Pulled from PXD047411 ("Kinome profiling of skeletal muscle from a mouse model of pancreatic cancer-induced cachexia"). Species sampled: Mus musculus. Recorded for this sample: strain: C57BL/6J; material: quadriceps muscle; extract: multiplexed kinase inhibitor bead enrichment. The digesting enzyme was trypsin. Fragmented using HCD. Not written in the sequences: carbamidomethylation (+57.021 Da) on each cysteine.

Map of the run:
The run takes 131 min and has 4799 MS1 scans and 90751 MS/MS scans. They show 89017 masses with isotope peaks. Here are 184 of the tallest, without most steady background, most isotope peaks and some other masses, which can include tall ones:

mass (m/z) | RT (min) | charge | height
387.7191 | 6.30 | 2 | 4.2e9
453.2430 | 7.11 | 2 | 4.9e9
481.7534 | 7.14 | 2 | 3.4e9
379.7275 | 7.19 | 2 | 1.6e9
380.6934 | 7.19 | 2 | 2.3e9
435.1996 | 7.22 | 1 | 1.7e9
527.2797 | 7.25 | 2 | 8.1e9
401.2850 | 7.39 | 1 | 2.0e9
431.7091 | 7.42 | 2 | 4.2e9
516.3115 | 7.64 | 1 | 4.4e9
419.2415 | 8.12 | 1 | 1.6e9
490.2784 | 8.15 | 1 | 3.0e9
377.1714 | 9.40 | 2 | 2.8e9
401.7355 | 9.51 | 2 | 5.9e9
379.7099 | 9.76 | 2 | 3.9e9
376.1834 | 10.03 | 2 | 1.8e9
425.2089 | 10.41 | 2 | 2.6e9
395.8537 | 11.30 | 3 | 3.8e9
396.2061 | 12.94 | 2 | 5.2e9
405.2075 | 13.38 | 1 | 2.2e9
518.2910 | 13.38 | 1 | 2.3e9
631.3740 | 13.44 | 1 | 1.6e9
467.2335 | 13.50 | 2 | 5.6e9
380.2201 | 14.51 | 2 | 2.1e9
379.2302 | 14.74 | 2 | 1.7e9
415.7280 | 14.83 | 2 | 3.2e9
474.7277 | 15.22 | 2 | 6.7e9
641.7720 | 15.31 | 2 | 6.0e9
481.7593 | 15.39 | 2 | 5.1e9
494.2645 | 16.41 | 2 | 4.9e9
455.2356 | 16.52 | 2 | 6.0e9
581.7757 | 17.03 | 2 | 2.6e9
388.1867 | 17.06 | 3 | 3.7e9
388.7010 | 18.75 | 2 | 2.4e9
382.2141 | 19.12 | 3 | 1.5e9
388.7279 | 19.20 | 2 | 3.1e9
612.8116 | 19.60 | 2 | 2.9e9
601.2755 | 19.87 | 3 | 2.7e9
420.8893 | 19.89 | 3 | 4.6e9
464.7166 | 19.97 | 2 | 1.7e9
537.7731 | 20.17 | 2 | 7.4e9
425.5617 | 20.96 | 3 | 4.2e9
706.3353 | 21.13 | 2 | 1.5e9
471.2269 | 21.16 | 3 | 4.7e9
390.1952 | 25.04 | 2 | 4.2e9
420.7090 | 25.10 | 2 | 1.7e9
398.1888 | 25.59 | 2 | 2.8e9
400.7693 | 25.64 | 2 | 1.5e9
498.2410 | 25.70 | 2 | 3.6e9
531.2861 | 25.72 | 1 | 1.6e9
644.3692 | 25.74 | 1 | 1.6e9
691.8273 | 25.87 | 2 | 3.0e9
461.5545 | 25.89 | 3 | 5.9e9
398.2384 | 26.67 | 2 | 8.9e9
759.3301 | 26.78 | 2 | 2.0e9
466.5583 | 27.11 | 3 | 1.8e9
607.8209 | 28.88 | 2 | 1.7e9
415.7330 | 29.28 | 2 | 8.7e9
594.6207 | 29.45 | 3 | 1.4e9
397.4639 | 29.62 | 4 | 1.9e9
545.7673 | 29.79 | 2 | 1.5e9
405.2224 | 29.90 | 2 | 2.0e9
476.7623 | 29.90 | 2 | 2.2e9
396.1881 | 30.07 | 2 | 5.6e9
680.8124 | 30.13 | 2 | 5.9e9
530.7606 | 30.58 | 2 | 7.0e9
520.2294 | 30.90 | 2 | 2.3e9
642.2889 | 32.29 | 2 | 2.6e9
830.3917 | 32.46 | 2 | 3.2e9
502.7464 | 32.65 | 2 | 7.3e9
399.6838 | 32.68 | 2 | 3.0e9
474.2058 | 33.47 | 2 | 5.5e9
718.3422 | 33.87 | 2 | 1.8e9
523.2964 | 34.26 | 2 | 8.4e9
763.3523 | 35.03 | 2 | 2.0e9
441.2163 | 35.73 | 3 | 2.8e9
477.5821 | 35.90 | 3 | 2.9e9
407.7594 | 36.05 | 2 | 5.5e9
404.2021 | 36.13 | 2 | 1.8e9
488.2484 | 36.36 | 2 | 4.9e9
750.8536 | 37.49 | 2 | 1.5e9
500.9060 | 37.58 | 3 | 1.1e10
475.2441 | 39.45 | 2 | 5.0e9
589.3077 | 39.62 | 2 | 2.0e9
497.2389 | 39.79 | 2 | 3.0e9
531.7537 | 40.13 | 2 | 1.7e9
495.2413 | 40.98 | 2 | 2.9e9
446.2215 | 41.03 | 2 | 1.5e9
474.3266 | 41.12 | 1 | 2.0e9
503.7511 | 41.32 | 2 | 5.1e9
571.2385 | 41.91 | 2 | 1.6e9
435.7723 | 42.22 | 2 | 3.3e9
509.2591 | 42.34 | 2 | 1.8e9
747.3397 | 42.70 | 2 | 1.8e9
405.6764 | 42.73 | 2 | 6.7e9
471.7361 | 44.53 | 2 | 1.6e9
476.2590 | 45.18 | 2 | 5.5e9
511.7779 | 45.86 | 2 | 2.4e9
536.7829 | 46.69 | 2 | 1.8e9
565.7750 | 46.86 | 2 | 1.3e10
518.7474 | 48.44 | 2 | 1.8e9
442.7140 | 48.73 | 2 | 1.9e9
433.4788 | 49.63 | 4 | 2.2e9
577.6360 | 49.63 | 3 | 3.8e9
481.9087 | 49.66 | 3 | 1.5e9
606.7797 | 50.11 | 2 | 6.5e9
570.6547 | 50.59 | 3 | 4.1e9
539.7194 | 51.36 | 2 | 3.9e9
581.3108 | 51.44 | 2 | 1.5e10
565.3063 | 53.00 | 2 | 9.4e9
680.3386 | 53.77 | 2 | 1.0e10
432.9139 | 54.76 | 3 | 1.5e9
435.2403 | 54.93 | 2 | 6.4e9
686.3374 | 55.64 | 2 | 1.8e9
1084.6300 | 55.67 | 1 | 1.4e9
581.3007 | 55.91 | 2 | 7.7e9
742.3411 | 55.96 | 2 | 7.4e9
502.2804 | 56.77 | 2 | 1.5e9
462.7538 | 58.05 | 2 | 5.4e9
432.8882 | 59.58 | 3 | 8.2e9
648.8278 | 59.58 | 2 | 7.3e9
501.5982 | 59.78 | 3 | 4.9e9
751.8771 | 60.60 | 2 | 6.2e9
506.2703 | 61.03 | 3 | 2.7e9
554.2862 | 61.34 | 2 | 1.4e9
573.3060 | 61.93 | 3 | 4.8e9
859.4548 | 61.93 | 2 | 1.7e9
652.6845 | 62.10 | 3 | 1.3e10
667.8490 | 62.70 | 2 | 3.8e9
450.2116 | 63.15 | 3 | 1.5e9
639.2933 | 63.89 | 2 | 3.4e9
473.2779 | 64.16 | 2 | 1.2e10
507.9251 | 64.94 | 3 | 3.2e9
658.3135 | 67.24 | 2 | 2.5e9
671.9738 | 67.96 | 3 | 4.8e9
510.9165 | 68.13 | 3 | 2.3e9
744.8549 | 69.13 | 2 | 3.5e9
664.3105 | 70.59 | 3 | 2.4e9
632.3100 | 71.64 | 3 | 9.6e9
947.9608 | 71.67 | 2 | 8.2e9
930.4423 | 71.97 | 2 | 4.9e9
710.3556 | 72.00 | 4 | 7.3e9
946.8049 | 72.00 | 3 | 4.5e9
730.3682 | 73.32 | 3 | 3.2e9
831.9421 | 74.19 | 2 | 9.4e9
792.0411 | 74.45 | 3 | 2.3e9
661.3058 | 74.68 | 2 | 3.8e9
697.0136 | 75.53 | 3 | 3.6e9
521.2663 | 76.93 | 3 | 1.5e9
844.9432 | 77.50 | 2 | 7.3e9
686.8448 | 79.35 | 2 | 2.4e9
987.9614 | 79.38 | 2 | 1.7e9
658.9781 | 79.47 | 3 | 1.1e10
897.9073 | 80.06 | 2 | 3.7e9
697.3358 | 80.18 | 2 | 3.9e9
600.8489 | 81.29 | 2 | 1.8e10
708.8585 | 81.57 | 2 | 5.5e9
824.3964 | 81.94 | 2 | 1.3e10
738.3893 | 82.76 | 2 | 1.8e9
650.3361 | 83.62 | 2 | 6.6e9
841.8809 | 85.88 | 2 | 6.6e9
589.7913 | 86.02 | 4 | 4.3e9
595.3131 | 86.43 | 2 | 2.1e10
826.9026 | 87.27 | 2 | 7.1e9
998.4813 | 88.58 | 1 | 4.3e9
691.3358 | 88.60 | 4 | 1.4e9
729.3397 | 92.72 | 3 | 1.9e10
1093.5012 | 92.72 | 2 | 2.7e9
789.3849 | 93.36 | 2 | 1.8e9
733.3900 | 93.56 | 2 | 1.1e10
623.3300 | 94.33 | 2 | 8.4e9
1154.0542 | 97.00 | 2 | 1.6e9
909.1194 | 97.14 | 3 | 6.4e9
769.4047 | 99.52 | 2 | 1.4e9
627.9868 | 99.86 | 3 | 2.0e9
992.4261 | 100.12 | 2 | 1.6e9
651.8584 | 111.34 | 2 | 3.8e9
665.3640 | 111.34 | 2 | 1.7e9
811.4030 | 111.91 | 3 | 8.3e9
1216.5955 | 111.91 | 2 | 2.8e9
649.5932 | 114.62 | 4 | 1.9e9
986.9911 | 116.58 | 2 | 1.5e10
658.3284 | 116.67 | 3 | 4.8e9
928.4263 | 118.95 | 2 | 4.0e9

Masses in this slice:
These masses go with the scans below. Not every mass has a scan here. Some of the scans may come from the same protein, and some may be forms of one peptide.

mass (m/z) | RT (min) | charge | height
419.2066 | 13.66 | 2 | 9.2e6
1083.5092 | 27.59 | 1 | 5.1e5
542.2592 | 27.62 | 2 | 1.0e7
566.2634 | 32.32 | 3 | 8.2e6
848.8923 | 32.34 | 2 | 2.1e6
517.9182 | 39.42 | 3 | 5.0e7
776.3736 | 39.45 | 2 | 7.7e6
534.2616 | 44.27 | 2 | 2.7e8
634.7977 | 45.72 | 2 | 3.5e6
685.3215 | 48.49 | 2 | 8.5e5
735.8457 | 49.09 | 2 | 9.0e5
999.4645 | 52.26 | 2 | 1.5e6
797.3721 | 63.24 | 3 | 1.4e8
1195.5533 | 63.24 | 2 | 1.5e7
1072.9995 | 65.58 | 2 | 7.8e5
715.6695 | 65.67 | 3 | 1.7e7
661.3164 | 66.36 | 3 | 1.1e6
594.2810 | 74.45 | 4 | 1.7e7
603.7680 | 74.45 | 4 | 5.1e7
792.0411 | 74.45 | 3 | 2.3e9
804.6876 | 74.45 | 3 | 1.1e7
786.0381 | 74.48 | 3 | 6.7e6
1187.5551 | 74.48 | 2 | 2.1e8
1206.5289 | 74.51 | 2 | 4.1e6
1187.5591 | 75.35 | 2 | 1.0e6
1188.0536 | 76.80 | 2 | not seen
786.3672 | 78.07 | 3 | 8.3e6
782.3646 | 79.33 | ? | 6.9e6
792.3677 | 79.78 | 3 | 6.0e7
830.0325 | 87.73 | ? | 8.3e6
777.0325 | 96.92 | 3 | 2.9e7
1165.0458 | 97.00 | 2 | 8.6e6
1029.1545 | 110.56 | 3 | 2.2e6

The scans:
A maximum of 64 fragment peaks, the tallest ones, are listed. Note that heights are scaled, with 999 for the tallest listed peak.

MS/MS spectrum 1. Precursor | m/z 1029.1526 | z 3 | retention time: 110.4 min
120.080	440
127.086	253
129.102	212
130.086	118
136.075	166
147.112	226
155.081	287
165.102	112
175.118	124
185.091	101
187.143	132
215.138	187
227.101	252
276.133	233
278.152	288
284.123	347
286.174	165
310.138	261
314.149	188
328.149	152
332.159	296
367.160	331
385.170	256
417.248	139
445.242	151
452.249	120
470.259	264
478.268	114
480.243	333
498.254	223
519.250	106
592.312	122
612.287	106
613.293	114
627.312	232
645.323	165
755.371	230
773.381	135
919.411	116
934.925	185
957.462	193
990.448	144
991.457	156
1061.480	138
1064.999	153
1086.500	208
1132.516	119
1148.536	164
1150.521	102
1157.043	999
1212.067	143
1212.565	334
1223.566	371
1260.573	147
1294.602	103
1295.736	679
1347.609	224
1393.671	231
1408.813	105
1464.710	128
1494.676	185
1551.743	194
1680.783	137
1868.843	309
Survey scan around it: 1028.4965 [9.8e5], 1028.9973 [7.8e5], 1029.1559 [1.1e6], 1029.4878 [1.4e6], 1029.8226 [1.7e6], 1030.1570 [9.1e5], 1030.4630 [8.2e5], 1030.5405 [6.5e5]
Ranked matches:
  PSFIGMESAGIHETTYNSIMKCDIDIR (0.60)
Identified fragments:
120.080	imm(F)
136.075	imm(Y)
175.118	y1
185.091	b2
314.149	b3-H2O
332.159	b3
417.248	a4
445.242	b4

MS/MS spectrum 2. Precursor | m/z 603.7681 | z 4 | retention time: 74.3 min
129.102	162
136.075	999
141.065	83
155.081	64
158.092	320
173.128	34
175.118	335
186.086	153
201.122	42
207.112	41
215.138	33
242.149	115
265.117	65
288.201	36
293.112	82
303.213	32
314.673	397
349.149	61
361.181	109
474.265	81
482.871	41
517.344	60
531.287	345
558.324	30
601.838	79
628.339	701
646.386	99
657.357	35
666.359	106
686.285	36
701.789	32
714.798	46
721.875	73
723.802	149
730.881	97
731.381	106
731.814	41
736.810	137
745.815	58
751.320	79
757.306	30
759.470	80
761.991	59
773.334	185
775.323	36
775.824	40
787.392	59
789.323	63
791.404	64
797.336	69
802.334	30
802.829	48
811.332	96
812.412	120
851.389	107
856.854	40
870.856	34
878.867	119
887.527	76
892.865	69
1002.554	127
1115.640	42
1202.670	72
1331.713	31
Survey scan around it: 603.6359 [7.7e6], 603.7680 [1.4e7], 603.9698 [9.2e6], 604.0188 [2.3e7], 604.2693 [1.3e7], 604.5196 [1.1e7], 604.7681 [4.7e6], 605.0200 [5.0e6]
Ranked matches:
  KDLYANNVMSGGTTMYPGIADR + a calcium ion in place of two protons (+37.947 Da) (site open) (0.40)
Identified fragments:
136.075	imm(Y)
155.081	int PG
158.092	y1-NH3
175.118	y1
186.086	int AN
242.149	int GIA
314.673	y6(2+)
349.149	int YAN
361.181	y3
474.265	y4
531.287	y5
628.339	y6
686.285	b13-H2O(2+)
736.810	b14-H2O(2+)
745.815	b14(2+)
791.404	y7
802.334	b15-H2O(2+)
802.829	b15-H2O(2+) iso1
811.332	b15(2+)
892.865	b16(2+)

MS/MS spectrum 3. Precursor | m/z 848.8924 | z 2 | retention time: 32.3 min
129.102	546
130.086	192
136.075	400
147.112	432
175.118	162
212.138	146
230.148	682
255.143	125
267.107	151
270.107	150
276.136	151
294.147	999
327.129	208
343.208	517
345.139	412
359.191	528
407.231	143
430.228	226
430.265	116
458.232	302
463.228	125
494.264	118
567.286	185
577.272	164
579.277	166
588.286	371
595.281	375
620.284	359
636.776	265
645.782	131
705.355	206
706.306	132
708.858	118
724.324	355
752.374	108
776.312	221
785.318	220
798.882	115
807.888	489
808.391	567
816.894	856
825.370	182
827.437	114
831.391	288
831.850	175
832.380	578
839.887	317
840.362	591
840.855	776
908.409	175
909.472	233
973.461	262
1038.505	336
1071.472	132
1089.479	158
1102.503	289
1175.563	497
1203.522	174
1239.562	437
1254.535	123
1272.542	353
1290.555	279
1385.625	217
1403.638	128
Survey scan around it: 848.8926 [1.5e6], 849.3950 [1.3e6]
Ranked matches:
  ESAGIHETTYNSIM(+15.99)K (0.99)
Identified fragments:
129.102	y1-H2O
130.086	y1-NH3
136.075	imm(Y)
147.112	y1
230.148	y2-CH4SO
267.107	int HE
270.107	b3-H2O
276.136	y2-H2O
294.147	y2
327.129	b4-H2O
345.139	b4
407.231	y3
430.265	y4-CH4SO
494.264	y4
567.286	a6
577.272	b6-H2O
588.286	y10-CH4SO(2+)
595.281	b6
620.284	y10(2+)
636.776	b12-H2O(2+)
645.782	b12(2+)
706.306	b7-H2O
724.324	b7
816.894	p-CH4SO(2+)
825.370	b8
839.887	p-H2O(2+)
908.409	b9-H2O
973.461	y8
1038.505	y9-CH4SO
1071.472	b10-H2O
1089.479	b10
1102.503	y9
1175.563	y10-CH4SO
1203.522	b11
1239.562	y10
1272.542	b12-H2O
1290.555	b12
1385.625	b13-H2O
1403.638	b13

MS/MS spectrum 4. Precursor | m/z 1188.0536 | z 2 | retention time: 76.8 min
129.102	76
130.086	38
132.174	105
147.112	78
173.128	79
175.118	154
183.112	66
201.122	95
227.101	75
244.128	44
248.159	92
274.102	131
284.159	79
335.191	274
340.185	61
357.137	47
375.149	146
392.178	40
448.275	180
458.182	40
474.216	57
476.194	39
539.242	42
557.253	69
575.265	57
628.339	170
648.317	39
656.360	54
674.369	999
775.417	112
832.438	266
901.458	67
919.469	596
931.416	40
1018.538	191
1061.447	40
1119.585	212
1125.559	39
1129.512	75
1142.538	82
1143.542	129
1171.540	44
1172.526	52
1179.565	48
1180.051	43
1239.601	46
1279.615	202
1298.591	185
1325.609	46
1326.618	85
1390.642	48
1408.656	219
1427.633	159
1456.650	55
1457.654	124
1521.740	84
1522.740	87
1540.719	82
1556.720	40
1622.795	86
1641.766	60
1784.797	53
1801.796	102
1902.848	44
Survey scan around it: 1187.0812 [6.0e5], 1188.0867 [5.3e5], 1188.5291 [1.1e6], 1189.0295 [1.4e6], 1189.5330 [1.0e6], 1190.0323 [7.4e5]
Ranked matches:
  KDLYAN(+0.98)NVMSGGTTMYPGIADR (0.35)
  KDLYANN(+0.98)VMSGGTTMYPGIADR (0.30)
  KDLYANNVMSGGTTMYPGIADR at M+1 (0.10)
Identified fragments, assuming the first:
175.118	y1
227.101	b2-NH3
244.128	b2
340.185	b3-NH3
628.339	y6
1325.609	y13
1456.650	y14
1784.797	y17

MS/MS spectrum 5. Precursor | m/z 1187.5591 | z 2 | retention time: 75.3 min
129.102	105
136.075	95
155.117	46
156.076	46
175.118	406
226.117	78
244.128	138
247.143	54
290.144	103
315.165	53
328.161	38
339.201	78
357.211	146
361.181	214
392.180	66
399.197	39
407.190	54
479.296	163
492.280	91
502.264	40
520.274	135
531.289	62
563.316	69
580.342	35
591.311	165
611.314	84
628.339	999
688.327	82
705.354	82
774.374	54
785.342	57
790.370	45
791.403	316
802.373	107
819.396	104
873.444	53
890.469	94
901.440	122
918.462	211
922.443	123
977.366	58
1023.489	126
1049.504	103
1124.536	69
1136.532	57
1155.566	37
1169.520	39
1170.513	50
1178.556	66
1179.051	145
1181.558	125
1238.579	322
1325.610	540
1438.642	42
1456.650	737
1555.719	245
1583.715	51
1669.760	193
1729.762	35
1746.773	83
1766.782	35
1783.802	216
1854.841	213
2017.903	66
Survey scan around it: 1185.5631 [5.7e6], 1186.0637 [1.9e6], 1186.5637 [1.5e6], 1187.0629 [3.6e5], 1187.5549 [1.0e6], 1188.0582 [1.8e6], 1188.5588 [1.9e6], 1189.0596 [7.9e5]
Ranked matches:
  KDLYANNVMSGGTTMYPGIADR (0.99)
Identified fragments:
136.075	imm(Y)
175.118	y1
226.117	b2-H2O
244.128	b2
290.144	y2
328.161	int NNV
339.201	b3-H2O
357.211	b3
361.181	y3
392.180	int DLY
399.197	int ANNV
492.280	a4
502.264	b4-H2O
520.274	b4
531.289	y5
563.316	a5
591.311	b5
611.314	y6-NH3
628.339	y6
688.327	b6-NH3
705.354	b6
774.374	y7-NH3
791.403	y7
802.373	b7-NH3
819.396	b7
890.469	a8
901.440	b8-NH3
918.462	b8
922.443	y8
1023.489	y9
1049.504	b9
1124.536	y10
1136.532	b10
1178.556	p-H2O(2+)
1179.051	p-NH3(2+)
1181.558	y11
1238.579	y12
1325.610	y13
1438.642	y14-H2O
1456.650	y14
1555.719	y15
1583.715	b15
1669.760	y16
1729.762	b16-NH3
1746.773	b16
1766.782	y17-NH3
1783.802	y17
1854.841	y18
2017.903	y19

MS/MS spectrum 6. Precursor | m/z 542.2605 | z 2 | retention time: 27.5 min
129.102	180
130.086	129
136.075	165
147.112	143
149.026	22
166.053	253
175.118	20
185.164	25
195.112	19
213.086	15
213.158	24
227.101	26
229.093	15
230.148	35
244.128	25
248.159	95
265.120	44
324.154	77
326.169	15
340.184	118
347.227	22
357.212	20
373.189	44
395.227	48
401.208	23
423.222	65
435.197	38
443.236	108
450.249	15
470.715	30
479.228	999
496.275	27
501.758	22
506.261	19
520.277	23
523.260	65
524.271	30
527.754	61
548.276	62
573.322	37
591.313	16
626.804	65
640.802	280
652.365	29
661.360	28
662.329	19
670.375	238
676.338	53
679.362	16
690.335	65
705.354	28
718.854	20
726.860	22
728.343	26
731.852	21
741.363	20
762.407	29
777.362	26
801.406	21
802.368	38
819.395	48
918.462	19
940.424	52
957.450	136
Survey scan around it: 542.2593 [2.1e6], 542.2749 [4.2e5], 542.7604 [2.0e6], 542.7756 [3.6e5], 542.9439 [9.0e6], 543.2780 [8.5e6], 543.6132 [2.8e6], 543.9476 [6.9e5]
Relative to scan 5, this peptide measures about 1290.60 Da lighter. Recurring here: scan 5's b2, b3, b4, b5, b6, b7 and b8. Shifted by that mass: that scan's y14 to 166.053 (y1 here), y15 to 265.120 (y2 here).
Ranked matches:
  KDLYANNVM(+15.99) (0.99)
Identified fragments:
136.075	imm(Y)
166.053	y1
227.101	b2-NH3
244.128	b2
265.120	y2
340.184	b3-NH3
357.212	b3
520.277	b4
591.313	b5
705.354	b6
802.368	b7-NH3
819.395	b7
918.462	b8

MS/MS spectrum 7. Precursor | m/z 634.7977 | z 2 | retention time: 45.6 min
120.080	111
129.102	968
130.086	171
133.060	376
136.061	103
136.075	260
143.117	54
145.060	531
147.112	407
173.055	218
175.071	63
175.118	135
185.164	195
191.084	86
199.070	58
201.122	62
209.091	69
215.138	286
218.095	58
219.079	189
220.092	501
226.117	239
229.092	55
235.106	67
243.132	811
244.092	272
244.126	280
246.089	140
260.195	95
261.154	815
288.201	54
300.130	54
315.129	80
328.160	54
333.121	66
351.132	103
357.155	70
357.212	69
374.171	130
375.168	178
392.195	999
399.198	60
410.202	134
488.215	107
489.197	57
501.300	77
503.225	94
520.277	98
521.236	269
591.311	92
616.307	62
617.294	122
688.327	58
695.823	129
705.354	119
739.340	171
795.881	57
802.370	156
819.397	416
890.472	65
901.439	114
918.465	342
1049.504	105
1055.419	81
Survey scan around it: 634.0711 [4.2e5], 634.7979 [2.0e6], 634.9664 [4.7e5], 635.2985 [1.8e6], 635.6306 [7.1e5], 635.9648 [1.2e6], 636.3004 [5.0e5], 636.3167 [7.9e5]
Against scan 5, the neutral mass is about 1105.52 Da lighter. The peaks in common include that scan's b2, b3, b4, b5, b6, b7, b8 and b9. Moved by the same mass: that scan's y12 to 133.060 (y2 here), y13 to 220.092 (y3 here), y14 to 351.132 (y4 here).
Ranked matches:
  KDLYANNVMSGG (0.99)
Identified fragments:
133.060	y2
136.075	imm(Y)
220.092	y3
226.117	b2-H2O
244.126	b2
300.130	int ANN
328.160	int NNV
333.121	y4-H2O
351.132	y4
357.212	b3
375.168	int VMSG
399.198	int ANNV
410.202	b7(2+)
520.277	b4
591.311	b5
688.327	b6-NH3
705.354	b6
802.370	b7-NH3
819.397	b7
890.472	a8
901.439	b8-NH3
918.465	b8
1049.504	b9

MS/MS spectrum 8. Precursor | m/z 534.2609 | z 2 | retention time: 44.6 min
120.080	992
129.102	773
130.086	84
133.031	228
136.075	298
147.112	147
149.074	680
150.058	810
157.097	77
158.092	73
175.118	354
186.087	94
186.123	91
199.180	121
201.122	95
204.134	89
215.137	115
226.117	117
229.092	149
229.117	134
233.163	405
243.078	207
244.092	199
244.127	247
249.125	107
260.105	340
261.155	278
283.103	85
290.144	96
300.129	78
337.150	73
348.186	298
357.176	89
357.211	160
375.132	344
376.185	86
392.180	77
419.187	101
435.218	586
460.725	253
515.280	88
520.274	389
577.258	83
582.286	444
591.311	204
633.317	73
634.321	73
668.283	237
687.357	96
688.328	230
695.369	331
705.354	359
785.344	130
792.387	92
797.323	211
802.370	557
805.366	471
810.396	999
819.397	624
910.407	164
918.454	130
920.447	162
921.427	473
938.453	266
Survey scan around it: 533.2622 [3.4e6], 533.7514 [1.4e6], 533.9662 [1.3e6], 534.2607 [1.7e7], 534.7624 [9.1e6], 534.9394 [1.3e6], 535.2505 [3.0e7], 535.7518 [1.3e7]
Relative to scan 6, this peptide measures about 16.00 Da lighter. Recurring here: that scan's b2, b3, b4, b5, b6 and b7. Moved by the same mass: scan 6's y1 to 150.058, y2 to 249.125.
Ranked matches:
  KDLYANNVM (0.99)
Identified fragments:
136.075	imm(Y)
150.058	y1
226.117	b2-H2O
244.127	b2
249.125	y2
300.129	int ANN
357.211	b3
392.180	int DLY
520.274	b4
591.311	b5
688.328	b6-NH3
705.354	b6
802.370	b7-NH3
819.397	b7

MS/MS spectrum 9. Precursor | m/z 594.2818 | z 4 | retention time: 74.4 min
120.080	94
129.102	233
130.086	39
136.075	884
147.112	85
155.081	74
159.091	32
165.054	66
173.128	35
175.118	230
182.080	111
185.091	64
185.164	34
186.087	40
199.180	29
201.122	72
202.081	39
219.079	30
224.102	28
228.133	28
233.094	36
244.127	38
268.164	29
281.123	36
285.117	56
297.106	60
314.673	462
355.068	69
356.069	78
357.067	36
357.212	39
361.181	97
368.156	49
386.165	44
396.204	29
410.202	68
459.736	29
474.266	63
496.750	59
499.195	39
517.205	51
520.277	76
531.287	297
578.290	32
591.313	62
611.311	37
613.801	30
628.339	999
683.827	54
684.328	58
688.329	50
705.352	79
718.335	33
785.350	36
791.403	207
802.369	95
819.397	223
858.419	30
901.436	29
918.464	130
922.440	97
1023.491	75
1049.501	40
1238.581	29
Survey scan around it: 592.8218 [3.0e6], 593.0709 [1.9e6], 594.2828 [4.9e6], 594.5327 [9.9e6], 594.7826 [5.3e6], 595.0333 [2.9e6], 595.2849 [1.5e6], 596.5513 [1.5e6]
The same neutral mass as scan 5, in a different charge state. Shared peaks include scan 5's y1, y3, y5, y6, y7, y8, y9 and y12.
Ranked matches:
  KDLYANNVMSGGTTMYPGIADR (0.99)
Identified fragments:
136.075	imm(Y)
155.081	int PG
175.118	y1
186.087	int AN
202.081	int SGG
219.079	int MS
233.094	int TM
244.127	b2
268.164	int PGI
314.673	y6(2+)
357.212	b3
361.181	y3
396.204	y7(2+)
410.202	b7(2+)
459.736	b8(2+)
474.266	y4
520.277	b4
531.287	y5
591.313	b5
611.311	y6-NH3
628.339	y6
688.329	b6-NH3
705.352	b6
791.403	y7
802.369	b7-NH3
819.397	b7
901.436	b8-NH3
918.464	b8
922.440	y8
1023.491	y9
1049.501	b9
1238.581	y12

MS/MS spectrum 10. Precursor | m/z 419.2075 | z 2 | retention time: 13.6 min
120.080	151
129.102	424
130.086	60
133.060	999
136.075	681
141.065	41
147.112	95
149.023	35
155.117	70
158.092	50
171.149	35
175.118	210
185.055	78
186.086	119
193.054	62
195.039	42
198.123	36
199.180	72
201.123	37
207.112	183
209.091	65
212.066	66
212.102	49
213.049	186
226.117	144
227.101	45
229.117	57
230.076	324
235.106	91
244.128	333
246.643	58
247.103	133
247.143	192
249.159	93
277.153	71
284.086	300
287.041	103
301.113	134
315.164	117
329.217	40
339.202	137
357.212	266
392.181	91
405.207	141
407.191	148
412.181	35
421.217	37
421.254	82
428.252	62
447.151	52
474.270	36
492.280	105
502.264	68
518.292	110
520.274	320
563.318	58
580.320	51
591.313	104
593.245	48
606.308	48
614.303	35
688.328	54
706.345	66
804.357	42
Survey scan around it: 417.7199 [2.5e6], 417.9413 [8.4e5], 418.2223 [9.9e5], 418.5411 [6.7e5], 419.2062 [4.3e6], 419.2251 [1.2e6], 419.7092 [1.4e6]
Compared with scan 8, the neutral mass is about 230.11 Da lighter. The peaks in common include scan 8's b2, b3, b4 and b5.
Ranked matches:
  KDLYANN (0.98)
Identified fragments:
133.060	y1
136.075	imm(Y)
158.092	int AN-CO
186.086	int AN
201.123	int DL-CO
207.112	int YA-CO
226.117	b2-H2O
227.101	b2-NH3
229.117	int DL
230.076	y2-NH3
235.106	int YA
244.128	b2
247.103	y2
249.159	int LY-CO
277.153	int LY
301.113	y3-NH3
329.217	a3
339.202	b3-H2O
357.212	b3
392.181	int DLY
492.280	a4
502.264	b4-H2O
520.274	b4
563.318	a5
591.313	b5
688.328	b6-NH3

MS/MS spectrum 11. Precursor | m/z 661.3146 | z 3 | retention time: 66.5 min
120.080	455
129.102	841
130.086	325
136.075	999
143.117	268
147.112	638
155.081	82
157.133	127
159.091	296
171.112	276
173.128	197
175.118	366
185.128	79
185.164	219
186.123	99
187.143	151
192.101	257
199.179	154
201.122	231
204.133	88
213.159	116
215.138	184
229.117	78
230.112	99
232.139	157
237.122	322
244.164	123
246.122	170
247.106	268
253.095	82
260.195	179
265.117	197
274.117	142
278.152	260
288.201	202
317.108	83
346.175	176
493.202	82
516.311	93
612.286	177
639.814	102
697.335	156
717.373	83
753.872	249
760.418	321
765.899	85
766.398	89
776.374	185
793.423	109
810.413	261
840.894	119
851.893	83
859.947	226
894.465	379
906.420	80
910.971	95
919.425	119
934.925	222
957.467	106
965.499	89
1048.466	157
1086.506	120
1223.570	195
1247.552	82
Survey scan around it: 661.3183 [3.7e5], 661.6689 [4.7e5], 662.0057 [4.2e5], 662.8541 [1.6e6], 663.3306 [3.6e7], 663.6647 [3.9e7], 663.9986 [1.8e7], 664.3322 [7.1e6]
Ranked matches:
  IGMESAGIHETTYNSIMK (0.99)
Identified fragments:
129.102	y1-H2O
130.086	y1-NH3
136.075	imm(Y)
143.117	a2
147.112	y1
171.112	b2
278.152	y2
612.286	y10(2+)
697.335	y12(2+)
776.374	y14(2+)
840.894	y15(2+)
906.420	y16(2+)
934.925	y17(2+)
957.467	y8
1086.506	y9
1223.570	y10

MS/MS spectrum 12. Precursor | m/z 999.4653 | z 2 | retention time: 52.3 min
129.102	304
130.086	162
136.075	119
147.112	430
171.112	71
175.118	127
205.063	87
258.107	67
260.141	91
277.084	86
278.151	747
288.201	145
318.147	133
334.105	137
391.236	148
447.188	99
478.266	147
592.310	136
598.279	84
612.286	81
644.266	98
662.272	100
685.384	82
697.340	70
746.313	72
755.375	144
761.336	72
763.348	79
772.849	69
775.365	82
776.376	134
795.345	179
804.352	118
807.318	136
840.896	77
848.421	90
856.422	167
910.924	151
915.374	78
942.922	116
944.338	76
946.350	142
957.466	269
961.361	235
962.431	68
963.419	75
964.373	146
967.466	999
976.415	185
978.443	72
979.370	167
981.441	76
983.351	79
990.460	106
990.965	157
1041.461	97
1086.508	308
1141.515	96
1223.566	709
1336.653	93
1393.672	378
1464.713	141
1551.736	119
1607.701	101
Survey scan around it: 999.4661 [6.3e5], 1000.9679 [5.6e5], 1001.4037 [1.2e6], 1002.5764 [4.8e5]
Against scan 11, the neutral mass is about 15.99 Da heavier. Shared peaks include that scan's y2, y8, y9, y10, y10(2+), y12(2+), y14(2+) and y15(2+). Shifted by that mass, divided by the ion's charge: scan 11's y17(2+) to 942.922.
Ranked matches:
  IGM(+15.99)ESAGIHETTYNSIMK (0.99)
Identified fragments:
129.102	y1-H2O
130.086	y1-NH3
136.075	imm(Y)
147.112	y1
171.112	b2
205.063	int GM(+15.99)
260.141	y2-H2O
277.084	int M(+15.99)E
278.151	y2
318.147	b3
334.105	int GM(+15.99)E
391.236	y3
447.188	b4
478.266	y4
592.310	y5
598.279	b7-CH4SO
612.286	y10(2+)
644.266	b7-H2O
662.272	b7
697.340	y12(2+)
755.375	y6
775.365	b8
776.376	y14(2+)
795.345	b15-H2O(2+)
804.352	b15(2+)
840.896	y15(2+)
848.421	b9-CH4SO
856.422	y7
910.924	y17-CH4SO(2+)
942.922	y17(2+)
957.466	y8
967.466	p-CH4SO(2+)
990.460	p-H2O(2+)
990.965	p-H2O(2+) iso1
1041.461	b10
1086.508	y9
1223.566	y10
1336.653	y11
1393.672	y12
1464.713	y13
1551.736	y14
1607.701	b15

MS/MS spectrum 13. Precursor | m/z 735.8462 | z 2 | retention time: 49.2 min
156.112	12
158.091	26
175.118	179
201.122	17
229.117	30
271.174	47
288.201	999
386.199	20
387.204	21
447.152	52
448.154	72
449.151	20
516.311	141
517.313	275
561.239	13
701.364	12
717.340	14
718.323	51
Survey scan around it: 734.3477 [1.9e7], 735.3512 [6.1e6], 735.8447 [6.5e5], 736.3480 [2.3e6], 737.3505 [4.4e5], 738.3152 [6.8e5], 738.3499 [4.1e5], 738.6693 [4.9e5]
Ranked matches: none found

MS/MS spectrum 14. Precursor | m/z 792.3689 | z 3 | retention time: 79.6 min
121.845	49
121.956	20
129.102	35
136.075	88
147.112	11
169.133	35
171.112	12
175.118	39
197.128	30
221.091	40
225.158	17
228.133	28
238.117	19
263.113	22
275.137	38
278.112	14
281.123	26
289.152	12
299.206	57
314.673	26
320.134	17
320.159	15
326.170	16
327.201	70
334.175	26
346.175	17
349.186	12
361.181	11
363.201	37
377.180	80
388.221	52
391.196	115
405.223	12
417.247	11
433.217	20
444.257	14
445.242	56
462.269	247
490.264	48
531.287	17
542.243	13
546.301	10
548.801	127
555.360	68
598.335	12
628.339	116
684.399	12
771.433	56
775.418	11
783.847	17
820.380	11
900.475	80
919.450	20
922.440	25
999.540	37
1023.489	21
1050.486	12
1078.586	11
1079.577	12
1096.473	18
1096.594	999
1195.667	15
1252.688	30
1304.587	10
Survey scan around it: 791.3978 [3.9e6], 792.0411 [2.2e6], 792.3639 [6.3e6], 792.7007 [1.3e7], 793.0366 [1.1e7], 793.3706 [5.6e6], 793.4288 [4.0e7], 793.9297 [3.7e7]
Ranked matches:
  KDLYANN(+0.98)VMSGGTTMYPGIADR (0.50)
  KDLYAN(+0.98)NVMSGGTTMYPGIADR (0.35)
Identified fragments, assuming the first:
136.075	imm(Y)
175.118	y1
314.673	y6(2+)
361.181	y3
531.287	y5
628.339	y6
783.847	b15-H2O(2+)
820.380	b7
919.450	b8
922.440	y8
1023.489	y9
1050.486	b9

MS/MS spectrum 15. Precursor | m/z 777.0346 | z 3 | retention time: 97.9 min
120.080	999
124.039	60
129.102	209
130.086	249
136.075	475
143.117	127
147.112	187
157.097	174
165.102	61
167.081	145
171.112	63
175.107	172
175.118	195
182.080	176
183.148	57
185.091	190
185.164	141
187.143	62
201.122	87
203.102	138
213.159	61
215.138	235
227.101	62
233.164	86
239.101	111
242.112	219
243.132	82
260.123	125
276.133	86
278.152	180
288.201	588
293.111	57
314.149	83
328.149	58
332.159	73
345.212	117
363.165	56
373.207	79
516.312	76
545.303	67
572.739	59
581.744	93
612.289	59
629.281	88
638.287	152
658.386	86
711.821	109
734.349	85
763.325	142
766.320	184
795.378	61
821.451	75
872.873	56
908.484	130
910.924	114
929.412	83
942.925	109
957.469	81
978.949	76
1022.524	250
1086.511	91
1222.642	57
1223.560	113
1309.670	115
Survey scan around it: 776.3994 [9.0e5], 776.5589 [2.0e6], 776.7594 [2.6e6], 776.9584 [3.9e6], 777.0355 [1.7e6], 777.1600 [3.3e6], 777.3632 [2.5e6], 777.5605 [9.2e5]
Against scan 12, the neutral mass is about 331.17 Da heavier. The peaks in common include that scan's y1, y2, y8, y9, y10, y10(2+) and y17(2+).
Ranked matches:
  PSFIGM(+15.99)ESAGIHETTYNSIMK (0.90)
Identified fragments:
120.080	imm(F)
129.102	y1-H2O
130.086	y1-NH3
136.075	imm(Y)
147.112	y1
157.097	a2
167.081	b2-H2O
185.091	b2
278.152	y2
314.149	b3-H2O
332.159	b3
612.289	y10(2+)
910.924	y17-CH4SO(2+)
942.925	y17(2+)
957.469	y8
1086.511	y9
1223.560	y10

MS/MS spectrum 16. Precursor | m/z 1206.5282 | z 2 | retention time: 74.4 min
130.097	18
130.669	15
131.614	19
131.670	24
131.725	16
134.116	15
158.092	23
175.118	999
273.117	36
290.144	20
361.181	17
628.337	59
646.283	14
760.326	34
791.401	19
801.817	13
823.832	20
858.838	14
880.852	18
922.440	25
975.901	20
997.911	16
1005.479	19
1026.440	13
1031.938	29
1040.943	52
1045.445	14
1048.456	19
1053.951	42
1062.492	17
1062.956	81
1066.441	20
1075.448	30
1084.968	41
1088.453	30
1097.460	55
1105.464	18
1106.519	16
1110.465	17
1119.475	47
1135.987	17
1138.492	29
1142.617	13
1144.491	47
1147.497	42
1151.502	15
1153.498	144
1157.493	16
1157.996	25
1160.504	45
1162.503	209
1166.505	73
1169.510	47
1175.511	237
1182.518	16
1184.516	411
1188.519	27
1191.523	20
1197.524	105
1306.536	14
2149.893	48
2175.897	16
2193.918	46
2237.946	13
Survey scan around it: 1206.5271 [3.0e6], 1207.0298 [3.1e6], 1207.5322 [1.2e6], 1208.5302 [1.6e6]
Ranked matches: unidentified

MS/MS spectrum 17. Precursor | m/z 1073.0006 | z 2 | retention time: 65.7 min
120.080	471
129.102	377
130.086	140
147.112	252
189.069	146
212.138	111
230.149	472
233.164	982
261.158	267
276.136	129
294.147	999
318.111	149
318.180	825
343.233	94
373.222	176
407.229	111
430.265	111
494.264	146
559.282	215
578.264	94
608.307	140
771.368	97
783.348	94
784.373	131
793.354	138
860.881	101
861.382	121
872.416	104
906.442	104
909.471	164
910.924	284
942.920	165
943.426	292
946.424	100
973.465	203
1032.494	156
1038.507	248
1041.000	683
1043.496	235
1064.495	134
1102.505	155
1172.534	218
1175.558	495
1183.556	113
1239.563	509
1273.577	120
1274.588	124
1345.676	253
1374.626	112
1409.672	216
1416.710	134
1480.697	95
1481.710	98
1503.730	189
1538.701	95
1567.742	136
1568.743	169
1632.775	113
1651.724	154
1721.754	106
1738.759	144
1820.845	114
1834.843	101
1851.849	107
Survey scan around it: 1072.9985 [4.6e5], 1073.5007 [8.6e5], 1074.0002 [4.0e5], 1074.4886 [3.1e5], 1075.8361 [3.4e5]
Against scan 12, the neutral mass is about 147.07 Da heavier. Recurring here: that scan's y1 and y17(2+). Moved by the same mass: scan 12's b2 to 318.180 (b3 here).
Ranked matches:
  FIGMESAGIHETTYNSIM(+15.99)K (0.99)
Identified fragments:
120.080	imm(F)
129.102	y1-H2O
130.086	y1-NH3
147.112	y1
189.069	int GM
230.149	y2-CH4SO
233.164	a2
261.158	b2
276.136	y2-H2O
294.147	y2
318.111	int GME
318.180	b3
343.233	y3-CH4SO
407.229	y3
430.265	y4-CH4SO
494.264	y4
578.264	b5
608.307	y5
771.368	y6
784.373	y14(2+)
793.354	b8
860.881	b16-H2O(2+)
861.382	b16-NH3(2+)
872.416	y7
906.442	b9
910.924	y17-CH4SO(2+)
942.920	y17(2+)
943.426	y17(2+) iso1
973.465	y8
1038.507	y9-CH4SO
1041.000	p-CH4SO(2+)
1043.496	b10
1064.495	p-NH3(2+)
1102.505	y9
1172.534	b11
1175.558	y10-CH4SO
1239.563	y10
1273.577	b12
1274.588	b12 iso1
1345.676	y12-CH4SO
1374.626	b13
1409.672	y12
1416.710	y13-CH4SO
1480.697	y13
1481.710	y13 iso1
1503.730	y14-CH4SO
1567.742	y14
1568.743	y14 iso1
1632.775	y15-CH4SO
1651.724	b15
1721.754	b16-NH3
1738.759	b16
1820.845	y17-CH4SO
1834.843	b17-NH3
1851.849	b17

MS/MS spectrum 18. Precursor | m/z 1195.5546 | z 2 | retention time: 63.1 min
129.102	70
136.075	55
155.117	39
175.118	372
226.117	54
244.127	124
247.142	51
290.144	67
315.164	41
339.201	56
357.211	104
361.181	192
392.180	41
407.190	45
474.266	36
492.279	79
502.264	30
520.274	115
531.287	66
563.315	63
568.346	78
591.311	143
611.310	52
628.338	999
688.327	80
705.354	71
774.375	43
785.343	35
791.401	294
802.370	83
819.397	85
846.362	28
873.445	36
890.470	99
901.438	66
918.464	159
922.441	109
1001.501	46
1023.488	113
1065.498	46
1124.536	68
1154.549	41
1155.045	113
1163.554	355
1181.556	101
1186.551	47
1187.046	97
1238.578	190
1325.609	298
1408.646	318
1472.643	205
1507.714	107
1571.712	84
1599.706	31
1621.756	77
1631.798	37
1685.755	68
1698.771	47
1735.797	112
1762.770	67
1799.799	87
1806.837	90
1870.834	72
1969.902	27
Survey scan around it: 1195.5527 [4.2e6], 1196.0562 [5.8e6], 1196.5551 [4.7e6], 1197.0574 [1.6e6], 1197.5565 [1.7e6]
Compared with scan 5, this peptide measures about 15.99 Da heavier. Shared peaks include that scan's y6, y7, y8, y9, y10, y11, y12 and y13. Shifted by that mass: scan 5's b9 to 1065.498, b15 to 1599.706, b16 to 1762.770, y14 to 1472.643, y15 to 1571.712.
Ranked matches:
  KDLYANNVM(+15.99)SGGTTMYPGIADR (0.99)
Identified fragments:
136.075	imm(Y)
175.118	y1
226.117	b2-H2O
244.127	b2
290.144	y2
339.201	b3-H2O
357.211	b3
361.181	y3
392.180	int DLY
474.266	y4
492.279	a4
502.264	b4-H2O
520.274	b4
531.287	y5
563.315	a5
591.311	b5
611.310	y6-NH3
628.338	y6
688.327	b6-NH3
705.354	b6
774.375	y7-NH3
791.401	y7
802.370	b7-NH3
819.397	b7
890.470	a8
901.438	b8-NH3
918.464	b8
922.441	y8
1001.501	b9-CH4SO
1023.488	y9
1065.498	b9
1124.536	y10
1163.554	y11-H2O
1181.556	y11
1186.551	p-H2O(2+)
1187.046	p-NH3(2+)
1238.578	y12
1325.609	y13
1408.646	y14-CH4SO
1472.643	y14
1507.714	y15-CH4SO
1571.712	y15
1599.706	b15
1621.756	y16-CH4SO
1685.755	y16
1698.771	b16-CH4SO
1735.797	y17-CH4SO
1762.770	b16
1799.799	y17
1806.837	y18-CH4SO
1870.834	y18
1969.902	y19-CH4SO

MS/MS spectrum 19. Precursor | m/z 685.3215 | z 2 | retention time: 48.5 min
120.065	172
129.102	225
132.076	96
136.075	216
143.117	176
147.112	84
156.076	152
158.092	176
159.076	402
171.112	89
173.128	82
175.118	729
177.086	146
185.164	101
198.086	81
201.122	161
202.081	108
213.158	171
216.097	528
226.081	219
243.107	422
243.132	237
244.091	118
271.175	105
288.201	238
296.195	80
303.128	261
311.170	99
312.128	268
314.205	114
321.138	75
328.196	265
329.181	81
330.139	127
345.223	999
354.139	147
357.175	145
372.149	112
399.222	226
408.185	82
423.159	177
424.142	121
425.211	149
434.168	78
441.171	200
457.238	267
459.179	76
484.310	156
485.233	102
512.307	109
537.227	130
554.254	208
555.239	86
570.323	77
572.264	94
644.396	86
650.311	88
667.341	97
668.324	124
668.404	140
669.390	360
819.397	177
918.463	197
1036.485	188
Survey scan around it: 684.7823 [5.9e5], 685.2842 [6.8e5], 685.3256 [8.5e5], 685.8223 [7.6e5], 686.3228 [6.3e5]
Against scan 7, the neutral mass is about 101.05 Da heavier. Shared peaks include scan 7's b7 and b8. Shifted by that mass: scan 7's y3 to 321.138 (y4 here).
Ranked matches:
  KDLYANNVMSGGT (0.90)
Identified fragments:
120.065	y1
136.075	imm(Y)
159.076	y2-H2O
177.086	y2
216.097	y3-H2O
303.128	y4-H2O
321.138	y4
434.168	y5-H2O
819.397	b7
918.463	b8

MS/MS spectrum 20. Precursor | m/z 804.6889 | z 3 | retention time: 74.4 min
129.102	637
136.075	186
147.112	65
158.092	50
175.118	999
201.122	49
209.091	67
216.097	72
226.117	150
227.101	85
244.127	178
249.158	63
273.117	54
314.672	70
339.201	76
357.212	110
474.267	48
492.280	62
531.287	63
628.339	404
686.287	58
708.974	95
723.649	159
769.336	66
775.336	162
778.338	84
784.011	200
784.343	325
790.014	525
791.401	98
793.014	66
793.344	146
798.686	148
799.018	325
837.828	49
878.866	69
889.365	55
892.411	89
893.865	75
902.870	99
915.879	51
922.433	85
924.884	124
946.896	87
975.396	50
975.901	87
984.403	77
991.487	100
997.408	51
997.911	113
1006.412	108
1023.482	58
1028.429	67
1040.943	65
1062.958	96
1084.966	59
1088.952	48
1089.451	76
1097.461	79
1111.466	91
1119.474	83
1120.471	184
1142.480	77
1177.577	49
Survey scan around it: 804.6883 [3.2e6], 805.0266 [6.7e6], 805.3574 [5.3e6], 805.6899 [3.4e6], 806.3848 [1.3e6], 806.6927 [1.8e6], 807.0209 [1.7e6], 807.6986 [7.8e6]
Ranked matches: unknown

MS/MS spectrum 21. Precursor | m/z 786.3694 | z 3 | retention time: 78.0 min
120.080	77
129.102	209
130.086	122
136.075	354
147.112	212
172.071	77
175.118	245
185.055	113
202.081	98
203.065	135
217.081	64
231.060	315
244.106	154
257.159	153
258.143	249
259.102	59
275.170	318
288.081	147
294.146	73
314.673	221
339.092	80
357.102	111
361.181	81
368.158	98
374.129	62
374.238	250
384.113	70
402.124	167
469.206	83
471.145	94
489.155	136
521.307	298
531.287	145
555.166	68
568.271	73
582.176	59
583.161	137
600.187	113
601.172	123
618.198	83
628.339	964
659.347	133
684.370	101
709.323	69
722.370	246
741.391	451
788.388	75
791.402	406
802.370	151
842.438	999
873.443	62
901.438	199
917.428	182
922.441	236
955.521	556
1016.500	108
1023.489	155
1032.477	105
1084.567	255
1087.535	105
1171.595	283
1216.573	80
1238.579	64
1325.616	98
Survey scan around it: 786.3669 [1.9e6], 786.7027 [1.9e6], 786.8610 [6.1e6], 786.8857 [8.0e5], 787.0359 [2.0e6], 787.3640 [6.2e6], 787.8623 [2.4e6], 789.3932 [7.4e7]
Ranked matches:
  KDLYAN(-17.03)NVMSGGTTMYPGIADR (0.35)
  KDLYANN(-17.03)VMSGGTTMYPGIADR (0.35)
Identified fragments, assuming the first:
136.075	imm(Y)
175.118	y1
202.081	int SGG
314.673	y6(2+)
361.181	y3
531.287	y5
628.339	y6
709.323	b14-H2O(2+)
791.402	y7
802.370	b7
873.443	a8
901.438	b8
922.441	y8
1023.489	y9
1032.477	b9
1238.579	y12
1325.616	y13

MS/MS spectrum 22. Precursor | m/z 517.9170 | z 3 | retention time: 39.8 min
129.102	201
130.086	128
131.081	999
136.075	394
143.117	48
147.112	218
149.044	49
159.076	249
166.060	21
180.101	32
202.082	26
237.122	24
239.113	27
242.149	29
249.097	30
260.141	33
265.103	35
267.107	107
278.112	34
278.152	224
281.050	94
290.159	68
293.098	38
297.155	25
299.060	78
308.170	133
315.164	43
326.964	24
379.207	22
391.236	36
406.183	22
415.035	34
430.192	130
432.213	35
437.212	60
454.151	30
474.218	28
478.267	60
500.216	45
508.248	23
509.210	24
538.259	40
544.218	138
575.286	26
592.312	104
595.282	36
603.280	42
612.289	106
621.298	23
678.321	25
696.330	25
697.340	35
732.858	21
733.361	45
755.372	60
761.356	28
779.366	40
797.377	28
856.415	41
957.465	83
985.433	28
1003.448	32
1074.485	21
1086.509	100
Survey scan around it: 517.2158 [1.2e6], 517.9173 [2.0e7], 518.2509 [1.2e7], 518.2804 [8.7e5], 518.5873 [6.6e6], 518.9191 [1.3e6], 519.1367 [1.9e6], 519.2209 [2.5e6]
Compared with scan 11, this peptide measures about 430.19 Da lighter. The peaks in common include scan 11's y1, y2, y8, y9, y10(2+) and y12(2+).
Ranked matches:
  SAGIHETTYNSIMK (0.99)
Identified fragments:
129.102	y1-H2O
130.086	y1-NH3
131.081	a2
136.075	imm(Y)
147.112	y1
159.076	b2
202.082	int NS
239.113	int HE-CO
242.149	int AGI
249.097	int HE-H2O
260.141	y2-H2O
267.107	int HE
278.112	int YN
278.152	y2
297.155	int NSI-H2O
308.170	int GIH
315.164	int NSI
379.207	int AGIH
391.236	y3
437.212	int GIHE
478.267	y4
575.286	y5-NH3
592.312	y5
595.282	b6
603.280	y10-H2O(2+)
612.289	y10(2+)
678.321	b7-H2O
696.330	b7
697.340	y12(2+)
732.858	y13(2+)
755.372	y6
779.366	b8-H2O
797.377	b8
856.415	y7
957.465	y8
1074.485	b10
1086.509	y9

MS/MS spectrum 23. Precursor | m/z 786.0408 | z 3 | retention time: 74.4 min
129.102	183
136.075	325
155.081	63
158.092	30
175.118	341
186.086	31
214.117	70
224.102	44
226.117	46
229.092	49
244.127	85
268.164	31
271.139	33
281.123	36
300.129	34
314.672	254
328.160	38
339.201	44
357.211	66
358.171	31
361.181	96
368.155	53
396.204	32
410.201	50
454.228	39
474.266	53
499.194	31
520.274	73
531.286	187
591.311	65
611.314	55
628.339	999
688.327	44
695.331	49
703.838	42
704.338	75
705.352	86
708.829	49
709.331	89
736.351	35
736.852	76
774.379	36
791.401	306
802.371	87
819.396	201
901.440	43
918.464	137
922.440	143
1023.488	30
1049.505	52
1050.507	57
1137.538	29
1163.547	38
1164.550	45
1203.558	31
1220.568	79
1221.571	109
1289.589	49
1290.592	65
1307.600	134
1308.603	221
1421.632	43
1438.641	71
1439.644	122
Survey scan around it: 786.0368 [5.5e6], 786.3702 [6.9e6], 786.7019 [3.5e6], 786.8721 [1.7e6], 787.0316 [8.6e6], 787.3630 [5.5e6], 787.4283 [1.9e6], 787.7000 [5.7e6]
Relative to scan 9, this peptide measures about 18.00 Da lighter. The peaks in common include scan 9's y4, y5, y6, y6(2+), y7, y7(2+), y8 and y9. Shifted by that mass: scan 9's y12 to 1220.568.
Ranked matches:
  KDLYANNVMSGGT(-18.01)TMYPGIADR (0.80)
  KDLYANNVMSGGTT(-18.01)MYPGIADR (0.05)
Identified fragments, assuming the first:
136.075	imm(Y)
155.081	int PG
158.092	y1-NH3
175.118	y1
186.086	int AN
214.117	int NV
226.117	b2-H2O
229.092	int NN
244.127	b2
268.164	int PGI
300.129	int ANN
314.672	y6(2+)
328.160	int NNV
339.201	b3-H2O
357.211	b3
361.181	y3
396.204	y7(2+)
410.201	b7(2+)
454.228	int PGIAD
474.266	y4
520.274	b4
531.286	y5
591.311	b5
611.314	y6-NH3
628.339	y6
688.327	b6-NH3
705.352	b6
708.829	b14-H2O(2+)
774.379	y7-NH3
791.401	y7
802.371	b7-NH3
819.396	b7
901.440	b8-NH3
918.464	b8
922.440	y8
1023.488	y9
1049.505	b9
1050.507	b9 iso1
1163.547	y11
1164.550	y11 iso1
1220.568	y12
1221.571	y12 iso1
1289.589	y13-H2O
1290.592	y13-H2O iso1
1307.600	y13
1438.641	y14
1439.644	y14 iso1

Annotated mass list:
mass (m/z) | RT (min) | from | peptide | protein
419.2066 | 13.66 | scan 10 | KDLYANN | Acta1 (or a close relative)
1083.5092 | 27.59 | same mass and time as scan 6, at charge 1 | KDLYANNVM(+15.99) | Acta1
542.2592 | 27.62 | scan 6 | KDLYANNVM(+15.99) | Acta1
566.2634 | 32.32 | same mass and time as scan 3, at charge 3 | ESAGIHETTYNSIM(+15.99)K | Acta1 (or a close relative)
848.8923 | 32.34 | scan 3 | ESAGIHETTYNSIM(+15.99)K | Acta1 (or a close relative)
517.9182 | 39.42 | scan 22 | SAGIHETTYNSIMK | Acta1 (or a close relative)
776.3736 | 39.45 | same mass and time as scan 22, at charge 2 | SAGIHETTYNSIMK | Acta1 (or a close relative)
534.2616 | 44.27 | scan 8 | KDLYANNVM | Acta1
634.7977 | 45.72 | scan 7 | KDLYANNVMSGG | Acta1
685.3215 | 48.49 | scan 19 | KDLYANNVMSGGT | Acta1
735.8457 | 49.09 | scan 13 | unknown | -
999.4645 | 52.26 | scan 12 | IGM(+15.99)ESAGIHETTYNSIMK | Acta1 (or a close relative)
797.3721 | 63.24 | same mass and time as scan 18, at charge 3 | KDLYANNVM(+15.99)SGGTTMYPGIADR | Acta1
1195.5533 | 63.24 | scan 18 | KDLYANNVM(+15.99)SGGTTMYPGIADR | Acta1
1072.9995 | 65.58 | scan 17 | FIGMESAGIHETTYNSIM(+15.99)K | Acta1 (or a close relative)
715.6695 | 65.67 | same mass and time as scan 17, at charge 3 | FIGMESAGIHETTYNSIM(+15.99)K | Acta1 (or a close relative)
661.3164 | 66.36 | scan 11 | IGMESAGIHETTYNSIMK | Acta1 (or a close relative)
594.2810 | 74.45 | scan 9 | KDLYANNVMSGGTTMYPGIADR | Acta1
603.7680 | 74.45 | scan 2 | KDLYANNVMSGGTTMYPGIADR + a calcium ion in place of two protons (+37.947 Da) (site open) (only a guess) | Acta1, if the peptide is right
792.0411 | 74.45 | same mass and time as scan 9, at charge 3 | KDLYANNVMSGGTTMYPGIADR | Acta1
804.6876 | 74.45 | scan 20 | unknown | -
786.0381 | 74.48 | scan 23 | KDLYANNVMSGGT(-18.01)TMYPGIADR (site uncertain) | Acta1
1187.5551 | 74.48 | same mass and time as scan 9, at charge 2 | KDLYANNVMSGGTTMYPGIADR | Acta1
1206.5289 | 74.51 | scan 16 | unknown | -
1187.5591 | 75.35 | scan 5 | KDLYANNVMSGGTTMYPGIADR | Acta1
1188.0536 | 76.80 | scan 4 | KDLYAN(+0.98)NVMSGGTTMYPGIADR (only a guess) | Acta1, if the peptide is right
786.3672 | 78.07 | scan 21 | KDLYAN(-17.03)NVMSGGTTMYPGIADR (only a guess) | Acta1, if the peptide is right
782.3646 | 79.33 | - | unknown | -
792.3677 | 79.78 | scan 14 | KDLYANN(+0.98)VMSGGTTMYPGIADR (site uncertain) | Acta1
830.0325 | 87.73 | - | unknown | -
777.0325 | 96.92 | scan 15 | PSFIGM(+15.99)ESAGIHETTYNSIMK | Acta1 (or a close relative)
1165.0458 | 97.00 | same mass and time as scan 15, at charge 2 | PSFIGM(+15.99)ESAGIHETTYNSIMK | Acta1 (or a close relative)
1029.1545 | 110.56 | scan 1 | PSFIGMESAGIHETTYNSIMKCDIDIR (uncertain) | Acta1 (or a close relative), if the peptide is right

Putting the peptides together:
- Scans 3, 5, 6, 7, 8, 9, 10, 11, 12, 14, 15, 17, 18, 19, 22 and 23: 10 peptides of Actin, alpha skeletal muscle (Acta1, P68134). These scans cover residues 266-286 and 293-314 of its 377 residues. 6 of the peptides could also come from a close relative. Scans 1, 2, 4 and 21 may belong here too.